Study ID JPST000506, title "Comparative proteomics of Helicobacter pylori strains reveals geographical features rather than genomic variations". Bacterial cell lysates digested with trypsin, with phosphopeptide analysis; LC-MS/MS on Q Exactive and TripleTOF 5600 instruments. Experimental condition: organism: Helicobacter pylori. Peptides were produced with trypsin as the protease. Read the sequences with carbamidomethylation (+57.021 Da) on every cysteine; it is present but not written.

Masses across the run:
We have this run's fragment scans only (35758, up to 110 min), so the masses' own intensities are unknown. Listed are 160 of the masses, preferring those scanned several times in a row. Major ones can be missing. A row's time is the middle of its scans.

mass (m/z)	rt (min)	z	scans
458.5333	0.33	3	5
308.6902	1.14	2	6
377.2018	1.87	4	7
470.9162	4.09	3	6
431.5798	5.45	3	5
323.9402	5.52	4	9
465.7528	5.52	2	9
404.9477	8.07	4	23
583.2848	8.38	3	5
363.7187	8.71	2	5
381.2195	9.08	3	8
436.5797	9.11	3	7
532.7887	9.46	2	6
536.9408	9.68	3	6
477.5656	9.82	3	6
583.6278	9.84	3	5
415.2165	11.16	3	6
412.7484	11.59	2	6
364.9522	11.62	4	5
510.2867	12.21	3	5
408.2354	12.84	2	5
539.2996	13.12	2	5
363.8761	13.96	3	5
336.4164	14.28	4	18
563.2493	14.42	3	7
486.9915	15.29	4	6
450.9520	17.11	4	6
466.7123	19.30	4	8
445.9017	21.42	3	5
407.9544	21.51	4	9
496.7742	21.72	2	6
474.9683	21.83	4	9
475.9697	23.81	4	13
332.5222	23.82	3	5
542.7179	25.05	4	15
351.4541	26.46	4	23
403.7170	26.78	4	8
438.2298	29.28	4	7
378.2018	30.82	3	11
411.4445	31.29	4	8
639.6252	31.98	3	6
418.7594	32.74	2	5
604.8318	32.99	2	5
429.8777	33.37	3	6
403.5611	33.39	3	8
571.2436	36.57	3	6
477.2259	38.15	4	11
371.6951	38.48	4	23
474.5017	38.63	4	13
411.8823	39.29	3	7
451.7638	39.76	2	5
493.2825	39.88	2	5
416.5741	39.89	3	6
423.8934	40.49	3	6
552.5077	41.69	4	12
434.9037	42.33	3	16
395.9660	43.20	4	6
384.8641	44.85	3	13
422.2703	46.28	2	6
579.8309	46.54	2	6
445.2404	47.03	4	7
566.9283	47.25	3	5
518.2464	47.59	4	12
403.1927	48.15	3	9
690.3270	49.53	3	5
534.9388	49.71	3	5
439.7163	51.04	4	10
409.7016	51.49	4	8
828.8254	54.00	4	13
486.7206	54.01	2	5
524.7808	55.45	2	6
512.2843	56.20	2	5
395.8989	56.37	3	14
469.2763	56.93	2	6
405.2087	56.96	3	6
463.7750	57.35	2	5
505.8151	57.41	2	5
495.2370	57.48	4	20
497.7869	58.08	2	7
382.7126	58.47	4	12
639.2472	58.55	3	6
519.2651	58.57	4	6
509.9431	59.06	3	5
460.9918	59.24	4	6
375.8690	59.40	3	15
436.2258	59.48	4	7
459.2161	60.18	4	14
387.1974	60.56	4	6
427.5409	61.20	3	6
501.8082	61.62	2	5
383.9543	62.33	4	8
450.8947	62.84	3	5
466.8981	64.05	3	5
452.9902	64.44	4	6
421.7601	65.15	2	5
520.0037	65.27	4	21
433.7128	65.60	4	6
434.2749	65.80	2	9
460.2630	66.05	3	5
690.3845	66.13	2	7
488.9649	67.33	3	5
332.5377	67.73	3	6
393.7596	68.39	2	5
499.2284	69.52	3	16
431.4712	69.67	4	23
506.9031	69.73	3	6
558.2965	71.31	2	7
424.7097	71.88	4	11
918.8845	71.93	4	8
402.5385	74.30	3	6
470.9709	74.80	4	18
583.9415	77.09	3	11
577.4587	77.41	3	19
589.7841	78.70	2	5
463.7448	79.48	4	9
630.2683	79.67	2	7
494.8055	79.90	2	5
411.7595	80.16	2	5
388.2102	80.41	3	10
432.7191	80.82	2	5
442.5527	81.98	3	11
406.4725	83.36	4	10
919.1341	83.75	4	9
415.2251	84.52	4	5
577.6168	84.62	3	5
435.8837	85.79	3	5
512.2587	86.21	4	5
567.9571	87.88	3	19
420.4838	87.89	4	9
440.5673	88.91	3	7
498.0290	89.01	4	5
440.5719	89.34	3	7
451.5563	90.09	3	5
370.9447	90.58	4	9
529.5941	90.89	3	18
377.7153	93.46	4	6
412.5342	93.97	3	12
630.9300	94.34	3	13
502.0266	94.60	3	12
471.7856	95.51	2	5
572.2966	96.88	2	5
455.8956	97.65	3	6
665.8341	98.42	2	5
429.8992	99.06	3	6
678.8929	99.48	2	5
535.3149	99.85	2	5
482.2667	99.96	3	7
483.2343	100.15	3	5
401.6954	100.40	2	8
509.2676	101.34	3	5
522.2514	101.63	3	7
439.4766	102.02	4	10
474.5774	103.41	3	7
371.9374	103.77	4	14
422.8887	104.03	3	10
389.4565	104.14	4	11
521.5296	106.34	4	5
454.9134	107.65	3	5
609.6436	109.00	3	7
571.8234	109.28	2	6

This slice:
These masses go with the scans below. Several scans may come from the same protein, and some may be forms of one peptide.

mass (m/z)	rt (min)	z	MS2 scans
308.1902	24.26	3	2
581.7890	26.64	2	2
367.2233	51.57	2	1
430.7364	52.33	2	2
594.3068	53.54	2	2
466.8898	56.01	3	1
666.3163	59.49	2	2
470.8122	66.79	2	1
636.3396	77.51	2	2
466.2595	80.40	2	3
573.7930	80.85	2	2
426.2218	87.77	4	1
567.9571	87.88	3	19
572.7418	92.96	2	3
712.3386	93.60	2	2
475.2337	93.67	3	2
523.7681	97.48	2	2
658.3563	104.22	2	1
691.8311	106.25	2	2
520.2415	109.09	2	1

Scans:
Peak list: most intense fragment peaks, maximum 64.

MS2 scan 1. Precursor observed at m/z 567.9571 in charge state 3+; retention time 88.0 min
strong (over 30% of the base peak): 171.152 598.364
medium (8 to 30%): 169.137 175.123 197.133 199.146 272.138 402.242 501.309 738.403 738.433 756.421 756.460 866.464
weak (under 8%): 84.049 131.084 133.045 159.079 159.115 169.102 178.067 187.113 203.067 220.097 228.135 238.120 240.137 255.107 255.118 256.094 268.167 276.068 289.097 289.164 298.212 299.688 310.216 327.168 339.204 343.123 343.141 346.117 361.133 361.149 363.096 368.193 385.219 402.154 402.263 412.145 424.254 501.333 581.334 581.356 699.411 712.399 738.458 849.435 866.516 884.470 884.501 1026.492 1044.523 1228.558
Putative IDs: {"VVVSASDCQGTPVLNR": "99%"}
Protein: LPP20 family lipoprotein (ECC12_00550, A0A438QEL2)
Fragment ions: {"a(2)": 171.152, "b(2)": 199.146, "int SD": 203.067, "int LN": 228.135, "y(2)-17": 272.138, "int CQ": 289.097, "y(2)": 289.164, "b(3)": 298.212, "y(5)^2": 299.688, "int CQG": 346.117, "int SASD": 361.133, "int SDC": 363.096, "y(3)-17": 385.219, "y(3)": 402.242, "int PVLN": 424.254, "y(4)": 501.309, "y(5)-17": 581.334, "y(5)": 598.364, "y(6)": 699.411, "y(7)-18": 738.433, "y(8)": 884.501, "y(9)": 1044.523, "y(11)-18": 1228.558}

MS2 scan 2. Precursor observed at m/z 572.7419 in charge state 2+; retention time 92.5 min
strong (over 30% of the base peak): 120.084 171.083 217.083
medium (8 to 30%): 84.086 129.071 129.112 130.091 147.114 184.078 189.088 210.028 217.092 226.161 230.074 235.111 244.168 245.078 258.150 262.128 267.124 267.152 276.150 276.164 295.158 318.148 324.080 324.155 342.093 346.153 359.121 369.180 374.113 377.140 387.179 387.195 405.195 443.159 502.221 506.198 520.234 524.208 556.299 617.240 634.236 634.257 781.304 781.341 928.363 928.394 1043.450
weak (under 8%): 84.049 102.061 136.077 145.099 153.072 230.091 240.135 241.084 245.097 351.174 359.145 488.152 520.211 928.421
Putative IDs: {"TDFFNDEEK": "99%"}
Protein: NCS2 family permease (HK440_06505, A0AAE7APL2)
Fragment ions: {"immonium F": 120.084, "y(1)": 147.114, "a(2)": 189.088, "b(2)": 217.083, "y(2)-18": 258.150, "int NDE": 359.121, "y(3)-18": 387.195, "y(3)": 405.195, "y(4)-18": 502.221, "y(4)": 520.234, "y(5)-17": 617.240, "y(5)": 634.257, "y(6)": 781.341, "y(7)": 928.394, "y(8)": 1043.450}

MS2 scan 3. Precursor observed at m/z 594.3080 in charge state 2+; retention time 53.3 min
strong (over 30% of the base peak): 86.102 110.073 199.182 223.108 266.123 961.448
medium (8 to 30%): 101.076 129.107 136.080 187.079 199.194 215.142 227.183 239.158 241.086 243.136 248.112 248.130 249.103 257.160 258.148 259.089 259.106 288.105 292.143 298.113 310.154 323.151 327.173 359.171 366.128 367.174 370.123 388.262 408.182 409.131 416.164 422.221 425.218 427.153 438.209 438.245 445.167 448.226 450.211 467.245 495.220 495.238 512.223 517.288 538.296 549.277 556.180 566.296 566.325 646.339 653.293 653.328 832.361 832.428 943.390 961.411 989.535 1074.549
Putative IDs: {"ILEGEEEIQK": "90%"}
Protein: HAD-IA family hydrolase (F7218_05760, A0A7K1P1K4)
Fragment ions: {"a(2)": 199.182, "y(2)-18": 257.160, "y(2)-17": 258.148, "y(3)": 388.262, "y(4)": 517.288, "y(5)": 646.339, "y(8)": 961.448, "y(9)": 1074.549}

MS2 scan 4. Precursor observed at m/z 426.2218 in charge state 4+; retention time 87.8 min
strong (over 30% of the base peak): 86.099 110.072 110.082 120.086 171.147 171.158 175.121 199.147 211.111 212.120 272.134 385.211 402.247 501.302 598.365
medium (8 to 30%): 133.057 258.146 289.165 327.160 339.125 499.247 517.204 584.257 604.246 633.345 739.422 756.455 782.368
The same neutral mass as scan 1, at another charge and at about the same time. The peaks in common include that scan's b(2), y(2), y(3) and y(5).
Putative IDs: {"VVVSASDCQGTPVLNR": "90%"}
Protein: LPP20 family lipoprotein (ECC12_00550, A0A438QEL2)
Fragment ions: {"immonium L/I": 86.099, "a(2)": 171.147, "y(1)": 175.121, "b(2)": 199.147, "int VSA": 258.146, "y(2)-17": 272.134, "y(2)": 289.165, "y(3)": 402.247, "y(5)": 598.365, "y(7)-17": 739.422, "y(7)": 756.455}

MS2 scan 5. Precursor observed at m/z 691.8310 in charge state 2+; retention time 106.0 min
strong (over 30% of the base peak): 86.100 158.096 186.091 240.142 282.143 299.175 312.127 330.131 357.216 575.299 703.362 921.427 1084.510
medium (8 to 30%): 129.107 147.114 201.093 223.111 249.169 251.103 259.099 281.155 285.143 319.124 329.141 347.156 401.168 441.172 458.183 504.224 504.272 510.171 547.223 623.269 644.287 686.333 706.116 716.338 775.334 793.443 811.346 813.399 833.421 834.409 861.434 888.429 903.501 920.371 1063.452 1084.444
Putative IDs: {"NALYSMQAEEVK": "99%"}
Protein: Trigger factor (tig, P56420)
Fragment ions: {"immonium L/I": 86.100, "y(1)": 147.114, "a(2)": 158.096, "b(2)": 186.091, "b(3)-17": 282.143, "b(3)": 299.175, "int AEE": 330.131, "y(3)-18": 357.216, "y(4)": 504.272, "y(5)": 575.299, "y(6)-17": 686.333, "y(6)": 703.362, "y(7)": 834.409, "y(8)": 921.427, "y(9)": 1084.510}

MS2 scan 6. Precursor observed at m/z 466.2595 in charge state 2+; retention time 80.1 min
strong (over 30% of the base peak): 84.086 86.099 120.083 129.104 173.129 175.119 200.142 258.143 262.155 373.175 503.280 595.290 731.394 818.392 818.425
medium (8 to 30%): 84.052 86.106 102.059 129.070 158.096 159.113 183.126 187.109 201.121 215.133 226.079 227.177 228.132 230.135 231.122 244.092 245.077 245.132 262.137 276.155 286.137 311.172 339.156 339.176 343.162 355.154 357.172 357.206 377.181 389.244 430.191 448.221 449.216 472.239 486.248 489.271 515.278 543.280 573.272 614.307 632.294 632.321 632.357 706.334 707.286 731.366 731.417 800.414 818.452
Putative IDs: {"LSVENLEK": "99%"}
Protein: a variant or close relative of Trigger factor (tig, P56420)
Fragment ions: {"immonium L/I": 86.099, "a(2)": 173.129, "b(2)": 201.121, "y(2)-18": 258.143, "y(2)": 276.155, "int VEN": 343.162, "y(3)": 389.244, "int SVEN": 430.191, "y(4)-17": 486.248, "y(4)": 503.280, "b(5)": 543.280, "y(5)-18": 614.307, "y(5)": 632.321, "y(6)": 731.394, "y(7)-18": 800.414, "y(7)": 818.425}

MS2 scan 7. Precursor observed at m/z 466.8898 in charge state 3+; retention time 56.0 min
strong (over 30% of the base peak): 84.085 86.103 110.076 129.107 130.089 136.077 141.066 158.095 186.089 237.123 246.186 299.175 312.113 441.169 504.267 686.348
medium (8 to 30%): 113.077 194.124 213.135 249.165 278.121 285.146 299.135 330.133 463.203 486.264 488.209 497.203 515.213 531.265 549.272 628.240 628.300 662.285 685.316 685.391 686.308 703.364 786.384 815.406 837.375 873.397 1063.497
Relative to scan 5, the neutral mass is about 16.00 Da heavier. Recurring here: that scan's b(2), b(3), y(4) and y(6).
Putative IDs: {"NALYSM[Oxidation]QAEEVK": "90%"}
Protein: Trigger factor (tig, P56420)
Fragment ions: {"y(1)-17": 130.089, "immonium Y": 136.077, "a(2)": 158.095, "b(2)": 186.089, "y(2)": 246.186, "b(3)": 299.175, "int AEE": 330.133, "y(4)-18": 486.264, "y(4)": 504.267, "b(5)-18": 531.265, "b(5)": 549.272, "y(6)-17": 686.348, "y(6)": 703.364}

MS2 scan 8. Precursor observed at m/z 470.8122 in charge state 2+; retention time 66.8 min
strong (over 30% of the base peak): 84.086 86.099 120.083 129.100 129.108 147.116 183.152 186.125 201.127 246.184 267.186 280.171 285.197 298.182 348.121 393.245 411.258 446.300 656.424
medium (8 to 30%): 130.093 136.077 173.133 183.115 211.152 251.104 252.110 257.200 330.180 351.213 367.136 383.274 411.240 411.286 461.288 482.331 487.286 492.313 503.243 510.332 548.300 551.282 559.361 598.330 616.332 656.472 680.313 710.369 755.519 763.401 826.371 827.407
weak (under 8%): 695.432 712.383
Putative IDs: {"GKVPLSLVK": "50%", "GKVPISLVK": "50%"}
Protein: Trigger factor (tig, P56420)
Fragment ions for the leading candidate: {"immonium L/I": 86.099, "y(1)": 147.116, "b(4)-17^2": 183.115, "b(2)": 186.125, "y(2)": 246.184, "a(3)": 257.200, "b(3)-18": 267.186, "b(3)": 285.197, "y(4)": 446.300, "int PLSLV": 510.332, "y(6)": 656.424, "b(7)": 695.432, "y(7)": 755.519}

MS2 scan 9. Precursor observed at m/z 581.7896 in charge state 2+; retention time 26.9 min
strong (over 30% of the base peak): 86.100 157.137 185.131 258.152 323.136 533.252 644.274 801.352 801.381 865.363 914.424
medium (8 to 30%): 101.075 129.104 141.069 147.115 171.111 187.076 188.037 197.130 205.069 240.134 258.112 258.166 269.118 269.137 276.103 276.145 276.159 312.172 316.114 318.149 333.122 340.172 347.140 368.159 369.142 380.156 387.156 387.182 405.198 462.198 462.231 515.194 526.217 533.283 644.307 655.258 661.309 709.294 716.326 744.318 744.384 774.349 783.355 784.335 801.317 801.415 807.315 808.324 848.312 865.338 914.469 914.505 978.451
Putative IDs: {"ALLGM[Oxidation]QAGEEK": "99%"}
Protein: Trigger factor (tig, P56420)
Fragment ions: {"y(1)": 147.115, "b(2)": 185.131, "y(2)": 276.159, "y(3)-18": 387.182, "y(3)": 405.198, "y(5)": 533.252, "y(6)": 661.309, "y(8)": 865.363, "y(9)": 978.451}

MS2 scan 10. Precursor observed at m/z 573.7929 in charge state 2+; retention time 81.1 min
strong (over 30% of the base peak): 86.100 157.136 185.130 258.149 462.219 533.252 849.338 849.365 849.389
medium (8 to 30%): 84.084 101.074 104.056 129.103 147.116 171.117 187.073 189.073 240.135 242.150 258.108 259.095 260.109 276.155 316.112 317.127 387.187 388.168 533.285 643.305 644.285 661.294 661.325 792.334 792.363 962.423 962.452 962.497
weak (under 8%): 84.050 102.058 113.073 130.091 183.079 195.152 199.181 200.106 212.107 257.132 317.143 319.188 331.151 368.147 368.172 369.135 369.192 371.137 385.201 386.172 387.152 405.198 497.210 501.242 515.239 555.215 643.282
Relative to scan 9, this peptide measures about 15.99 Da lighter. The peaks in common include scan 9's b(2), y(2), y(3), y(5) and y(6). Shifted by that mass: that scan's y(8) to 849.389, y(9) to 962.452.
Putative IDs: {"ALLGMQAGEEK": "99%"}
Protein: Trigger factor (tig, P56420)
Fragment ions: {"y(1)-18": 129.103, "a(2)": 157.136, "b(2)": 185.130, "int GE": 187.073, "int AGE": 258.108, "y(2)-18": 258.149, "int EE": 259.095, "y(2)": 276.155, "int GEE": 316.112, "int GMQ": 317.127, "int AGEE": 387.152, "y(3)-18": 387.187, "y(3)-17": 388.168, "y(3)": 405.198, "y(4)": 462.219, "y(5)-18": 515.239, "y(5)": 533.252, "y(6)-18": 643.305, "y(6)-17": 644.285, "y(6)": 661.325, "y(7)": 792.363, "y(8)": 849.389, "y(9)": 962.452}

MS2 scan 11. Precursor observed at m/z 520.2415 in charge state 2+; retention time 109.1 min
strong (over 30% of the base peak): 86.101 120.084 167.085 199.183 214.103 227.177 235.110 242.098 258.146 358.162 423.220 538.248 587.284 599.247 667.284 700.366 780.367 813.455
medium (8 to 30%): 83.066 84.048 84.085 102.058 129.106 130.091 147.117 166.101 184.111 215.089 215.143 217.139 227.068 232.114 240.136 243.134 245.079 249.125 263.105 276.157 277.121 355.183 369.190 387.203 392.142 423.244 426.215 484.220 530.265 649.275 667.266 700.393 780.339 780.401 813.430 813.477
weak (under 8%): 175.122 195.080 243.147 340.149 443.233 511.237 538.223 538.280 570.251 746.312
Putative IDs: {"QMLEDFEK": "99%"}
Protein: Trigger factor (tig, P56420)
Fragment ions: {"a(2)": 232.114, "b(2)-18": 242.098, "y(2)-18": 258.146, "y(2)": 276.157, "b(3)-18": 355.183, "int EDF": 392.142, "y(3)": 423.220, "b(4)-18": 484.220, "parent-18^2": 511.237, "y(4)": 538.248, "b(5)-18": 599.247, "y(5)-18": 649.275, "y(5)": 667.284, "b(6)-18": 746.312, "y(6)": 780.367}

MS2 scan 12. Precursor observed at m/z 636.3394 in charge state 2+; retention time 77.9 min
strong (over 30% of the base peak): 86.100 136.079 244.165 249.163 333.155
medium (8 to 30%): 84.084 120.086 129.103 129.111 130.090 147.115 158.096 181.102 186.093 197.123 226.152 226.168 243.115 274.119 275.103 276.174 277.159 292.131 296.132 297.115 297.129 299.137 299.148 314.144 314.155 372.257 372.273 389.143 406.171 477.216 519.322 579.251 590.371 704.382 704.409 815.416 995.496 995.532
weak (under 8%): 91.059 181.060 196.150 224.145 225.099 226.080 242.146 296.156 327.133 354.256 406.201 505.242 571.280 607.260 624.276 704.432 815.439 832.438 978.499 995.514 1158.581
Putative IDs: {"IYYQNAFKPK": "99%"}
Protein: LPP20 family lipoprotein (ECC12_00550, A0A438QEL2)
Fragment ions: {"y(1)-18": 129.103, "y(1)": 147.115, "y(2)": 244.165, "a(2)": 249.163, "b(2)": 277.159, "int QNA": 314.144, "int NAF": 333.155, "y(3)": 372.257, "int YQN": 406.171, "y(4)": 519.322, "y(9)-17^2": 571.280, "y(5)": 590.371, "y(6)": 704.409, "y(7)-17": 815.439, "y(8)-17": 978.499, "y(8)": 995.532, "y(9)": 1158.581}

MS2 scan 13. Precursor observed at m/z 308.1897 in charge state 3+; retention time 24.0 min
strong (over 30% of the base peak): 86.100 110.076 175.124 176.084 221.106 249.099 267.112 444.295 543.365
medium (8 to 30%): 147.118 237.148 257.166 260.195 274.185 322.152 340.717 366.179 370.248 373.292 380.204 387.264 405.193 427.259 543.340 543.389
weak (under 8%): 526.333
Putative IDs: {"IEHVGIVR": "99%"}
Protein: UDP-3-O-acylglucosamine N-acyltransferase (lpxD, O24991)
Fragment ions: {"y(2)": 274.185, "y(6)^2": 340.717, "int EHV": 366.179, "y(3)-17": 370.248, "y(3)": 387.264, "y(4)-17": 427.259, "y(4)": 444.295, "y(5)-17": 526.333, "y(5)": 543.365}

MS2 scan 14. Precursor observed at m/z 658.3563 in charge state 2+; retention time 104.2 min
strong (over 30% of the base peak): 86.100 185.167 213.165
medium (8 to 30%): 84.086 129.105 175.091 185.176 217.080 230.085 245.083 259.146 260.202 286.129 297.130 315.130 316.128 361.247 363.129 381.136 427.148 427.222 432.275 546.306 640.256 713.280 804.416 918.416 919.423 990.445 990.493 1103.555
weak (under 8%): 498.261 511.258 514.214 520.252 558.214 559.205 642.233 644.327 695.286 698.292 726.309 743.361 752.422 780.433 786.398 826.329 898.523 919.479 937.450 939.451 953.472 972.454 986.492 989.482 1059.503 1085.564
Putative IDs: {"IVLANEEDATLK": "99%"}
Protein: Trigger factor (tig, P56420) (or a close relative)
Fragment ions: {"a(2)": 185.167, "y(2)": 260.202, "int ANE": 315.130, "y(3)": 361.247, "y(4)": 432.275, "y(8)": 919.423, "b(9)-18": 937.450, "y(9)-18": 972.454, "y(9)": 990.493, "y(10)-18": 1085.564, "y(10)": 1103.555}

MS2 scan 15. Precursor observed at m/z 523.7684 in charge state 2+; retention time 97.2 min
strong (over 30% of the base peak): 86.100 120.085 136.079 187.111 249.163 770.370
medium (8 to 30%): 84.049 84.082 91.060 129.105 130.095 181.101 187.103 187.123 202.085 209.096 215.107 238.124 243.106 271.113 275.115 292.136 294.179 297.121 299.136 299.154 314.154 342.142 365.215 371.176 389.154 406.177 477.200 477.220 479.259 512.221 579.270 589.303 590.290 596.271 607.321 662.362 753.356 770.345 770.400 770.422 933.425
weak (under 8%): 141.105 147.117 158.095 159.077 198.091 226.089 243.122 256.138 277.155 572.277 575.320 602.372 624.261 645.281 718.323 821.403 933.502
Against scan 12, the neutral mass is about 225.14 Da lighter. The peaks in common include that scan's b(2). Shifted by that mass: that scan's y(4) to 294.179 (y(2) here), y(6) to 479.259 (y(4) here), y(9) to 933.425 (y(7) here).
Putative IDs: {"IYYQNAFK": "99%"}
Protein: LPP20 family lipoprotein (ECC12_00550, A0A438QEL2)
Fragment ions: {"a(2)": 249.163, "b(2)": 277.155, "y(2)": 294.179, "y(3)": 365.215, "y(4)": 479.259, "y(5)-17": 590.290, "y(5)": 607.321, "b(6)": 753.356, "y(6)": 770.370, "y(7)": 933.425}

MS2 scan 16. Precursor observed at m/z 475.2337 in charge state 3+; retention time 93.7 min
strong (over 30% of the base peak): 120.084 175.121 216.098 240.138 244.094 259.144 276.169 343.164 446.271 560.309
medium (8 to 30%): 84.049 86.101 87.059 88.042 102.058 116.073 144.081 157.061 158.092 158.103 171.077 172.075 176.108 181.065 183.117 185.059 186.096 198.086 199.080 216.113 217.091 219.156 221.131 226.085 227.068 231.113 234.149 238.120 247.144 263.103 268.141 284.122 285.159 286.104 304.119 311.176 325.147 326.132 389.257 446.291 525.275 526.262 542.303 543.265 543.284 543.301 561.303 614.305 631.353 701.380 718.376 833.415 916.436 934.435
Putative IDs: {"NEVFTDSANGITR": "99%"}
Protein: LPP20 family lipoprotein (ECC12_00550, A0A438QEL2)
Fragment ions: {"immonium F": 120.084, "y(1)-17": 158.092, "y(1)": 175.121, "a(2)": 216.098, "b(2)-18": 226.085, "b(2)-17": 227.068, "b(2)": 244.094, "int VF": 247.144, "y(2)-17": 259.144, "y(2)": 276.169, "int NGI": 285.159, "b(3)-18": 325.147, "b(3)-17": 326.132, "b(3)": 343.164, "y(3)": 389.257, "y(4)": 446.271, "y(5)-18": 542.303, "y(5)-17": 543.284, "y(5)": 560.309, "y(6)": 631.353, "y(7)": 718.376, "y(8)": 833.415, "y(9)-18": 916.436}

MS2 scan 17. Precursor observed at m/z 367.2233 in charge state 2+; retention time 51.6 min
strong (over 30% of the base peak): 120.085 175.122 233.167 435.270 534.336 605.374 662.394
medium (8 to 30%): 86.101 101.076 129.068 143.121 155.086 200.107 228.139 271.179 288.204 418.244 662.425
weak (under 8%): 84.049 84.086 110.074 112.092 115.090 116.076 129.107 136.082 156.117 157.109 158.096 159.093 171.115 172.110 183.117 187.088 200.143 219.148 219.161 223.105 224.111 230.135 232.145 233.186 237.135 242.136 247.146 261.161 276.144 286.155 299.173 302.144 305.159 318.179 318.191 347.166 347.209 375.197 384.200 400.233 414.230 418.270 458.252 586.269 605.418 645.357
Putative IDs: {"AGAVFIR": "99%"}
Protein: UDP-3-O-acylglucosamine N-acyltransferase (lpxD, O24991)
Fragment ions: {"b(2)": 129.068, "y(1)-18": 157.109, "int AV": 171.115, "a(3)": 172.110, "y(1)": 175.122, "b(3)": 200.107, "int VF-28": 219.148, "int FI-28": 233.167, "int VF": 247.146, "int FI": 261.161, "y(2)-17": 271.179, "y(2)": 288.204, "b(4)": 299.173, "y(3)-17": 418.244, "y(3)": 435.270, "y(4)": 534.336, "y(5)": 605.374, "y(6)": 662.394}

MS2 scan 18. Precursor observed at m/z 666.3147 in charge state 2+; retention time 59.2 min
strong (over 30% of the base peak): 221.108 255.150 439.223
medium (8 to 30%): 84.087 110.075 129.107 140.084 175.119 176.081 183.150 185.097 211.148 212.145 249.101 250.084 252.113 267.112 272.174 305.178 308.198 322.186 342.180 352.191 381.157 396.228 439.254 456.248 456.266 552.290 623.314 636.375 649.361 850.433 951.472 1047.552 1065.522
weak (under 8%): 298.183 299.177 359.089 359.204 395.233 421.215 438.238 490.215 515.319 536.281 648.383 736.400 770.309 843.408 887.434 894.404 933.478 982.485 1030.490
Putative IDs: {"EHNTNIATEFR": "99%"}
Protein: NCS2 family permease (HK440_06505, A0AAE7APL2)
Fragment ions: {"y(1)": 175.119, "b(2)-18": 249.101, "b(2)": 267.112, "y(2)": 322.186, "b(3)": 381.157, "y(5)": 623.314, "y(6)": 736.400, "y(7)": 850.433, "y(8)-18": 933.478, "y(8)": 951.472, "y(9)": 1065.522}

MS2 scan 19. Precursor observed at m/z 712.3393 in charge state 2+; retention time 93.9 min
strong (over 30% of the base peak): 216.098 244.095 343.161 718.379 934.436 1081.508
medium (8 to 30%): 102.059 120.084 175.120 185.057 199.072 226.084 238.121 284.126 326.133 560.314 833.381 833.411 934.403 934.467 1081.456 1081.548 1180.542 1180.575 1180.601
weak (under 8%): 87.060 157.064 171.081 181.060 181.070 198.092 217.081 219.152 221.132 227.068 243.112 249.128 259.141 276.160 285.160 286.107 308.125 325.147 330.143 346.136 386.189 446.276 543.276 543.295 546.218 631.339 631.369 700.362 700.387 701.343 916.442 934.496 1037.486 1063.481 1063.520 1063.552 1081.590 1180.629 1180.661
The same neutral mass as scan 16, at another charge and at about the same time. Recurring here: scan 16's b(2), b(3), y(1), y(4), y(5), y(7) and y(8).
Putative IDs: {"NEVFTDSANGITR": "99%"}
Protein: LPP20 family lipoprotein (ECC12_00550, A0A438QEL2)
Fragment ions: {"y(1)": 175.120, "int TD-18": 199.072, "a(2)": 216.098, "int TD": 217.081, "b(2)-18": 226.084, "b(2)-17": 227.068, "int ANG": 243.112, "b(2)": 244.095, "y(2)-17": 259.141, "b(3)-18": 325.147, "b(3)-17": 326.133, "int SANG": 330.143, "b(3)": 343.161, "y(4)": 446.276, "y(5)-17": 543.295, "y(5)": 560.314, "y(7)-18": 700.362, "y(7)": 718.379, "y(8)": 833.411, "y(9)-18": 916.442, "y(9)": 934.467, "y(10)-18": 1063.520, "y(10)": 1081.508, "y(11)": 1180.601}

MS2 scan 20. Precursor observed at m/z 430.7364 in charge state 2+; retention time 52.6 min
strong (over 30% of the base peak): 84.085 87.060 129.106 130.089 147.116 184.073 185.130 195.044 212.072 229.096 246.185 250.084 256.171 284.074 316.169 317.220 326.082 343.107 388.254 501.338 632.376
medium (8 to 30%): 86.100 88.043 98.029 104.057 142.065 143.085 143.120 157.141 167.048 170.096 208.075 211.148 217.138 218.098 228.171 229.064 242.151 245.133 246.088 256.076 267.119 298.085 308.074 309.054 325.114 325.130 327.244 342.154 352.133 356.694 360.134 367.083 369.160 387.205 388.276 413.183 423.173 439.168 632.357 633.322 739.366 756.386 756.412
Putative IDs: {"NNMLAAVK": "99%"}
Protein: Trigger factor (tig, P56420)
Fragment ions: {"y(1)-17": 130.089, "y(2)-18": 228.171, "b(2)": 229.096, "int AAV": 242.151, "y(2)": 246.185, "int MLA": 316.169, "y(3)": 317.220, "b(3)-17": 343.107, "b(3)": 360.134, "int MLAA": 387.205, "y(4)": 388.254, "y(5)": 501.338, "y(6)": 632.376}

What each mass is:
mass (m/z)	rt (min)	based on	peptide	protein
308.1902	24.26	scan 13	IEHVGIVR	lpxD
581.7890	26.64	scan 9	ALLGM[Oxidation]QAGEEK	tig
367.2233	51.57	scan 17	AGAVFIR	lpxD
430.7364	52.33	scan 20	NNMLAAVK	tig
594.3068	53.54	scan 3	ILEGEEEIQK	HAD-IA family hydrolase (A0A7K1P1K4)
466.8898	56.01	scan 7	NALYSM[Oxidation]QAEEVK	tig
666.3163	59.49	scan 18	EHNTNIATEFR	NCS2 family permease (A0AAE7APL2)
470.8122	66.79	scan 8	GKVPLSLVK (I or L uncertain)	tig
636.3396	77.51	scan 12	IYYQNAFKPK	LPP20 family lipoprotein (A0A438QEL2)
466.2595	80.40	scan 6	LSVENLEK	a variant or close relative of tig
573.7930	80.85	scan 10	ALLGMQAGEEK	tig
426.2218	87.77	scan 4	VVVSASDCQGTPVLNR	LPP20 family lipoprotein (A0A438QEL2)
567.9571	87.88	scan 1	VVVSASDCQGTPVLNR	LPP20 family lipoprotein (A0A438QEL2)
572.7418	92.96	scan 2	TDFFNDEEK	NCS2 family permease (A0AAE7APL2)
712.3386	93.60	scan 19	NEVFTDSANGITR	LPP20 family lipoprotein (A0A438QEL2)
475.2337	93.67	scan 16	NEVFTDSANGITR	LPP20 family lipoprotein (A0A438QEL2)
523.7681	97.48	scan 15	IYYQNAFK	LPP20 family lipoprotein (A0A438QEL2)
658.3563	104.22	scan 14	IVLANEEDATLK	tig (or a close relative)
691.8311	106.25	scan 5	NALYSMQAEEVK	tig
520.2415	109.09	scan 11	QMLEDFEK	tig

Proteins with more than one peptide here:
- Scans 1, 4, 12, 15, 16 and 19: 4 peptides of LPP20 family lipoprotein (ECC12_00550, A0A438QEL2). These scans cover residues 188-197, 235-247 and 250-265 of its 303 residues.
- Scans 2 and 18: 2 peptides of NCS2 family permease (HK440_06505, A0AAE7APL2). These scans cover residues 8-18 and 272-280 of its 435 residues.
- Scans 5, 6, 7, 8, 9, 10, 11, 14 and 20: 7 peptides of Trigger factor (tig, P56420) or of its close relatives.
- Scans 13 and 17: 2 peptides of UDP-3-O-acylglucosamine N-acyltransferase (lpxD, O24991). These scans cover residues 53-59 and 189-196 of its 336 residues.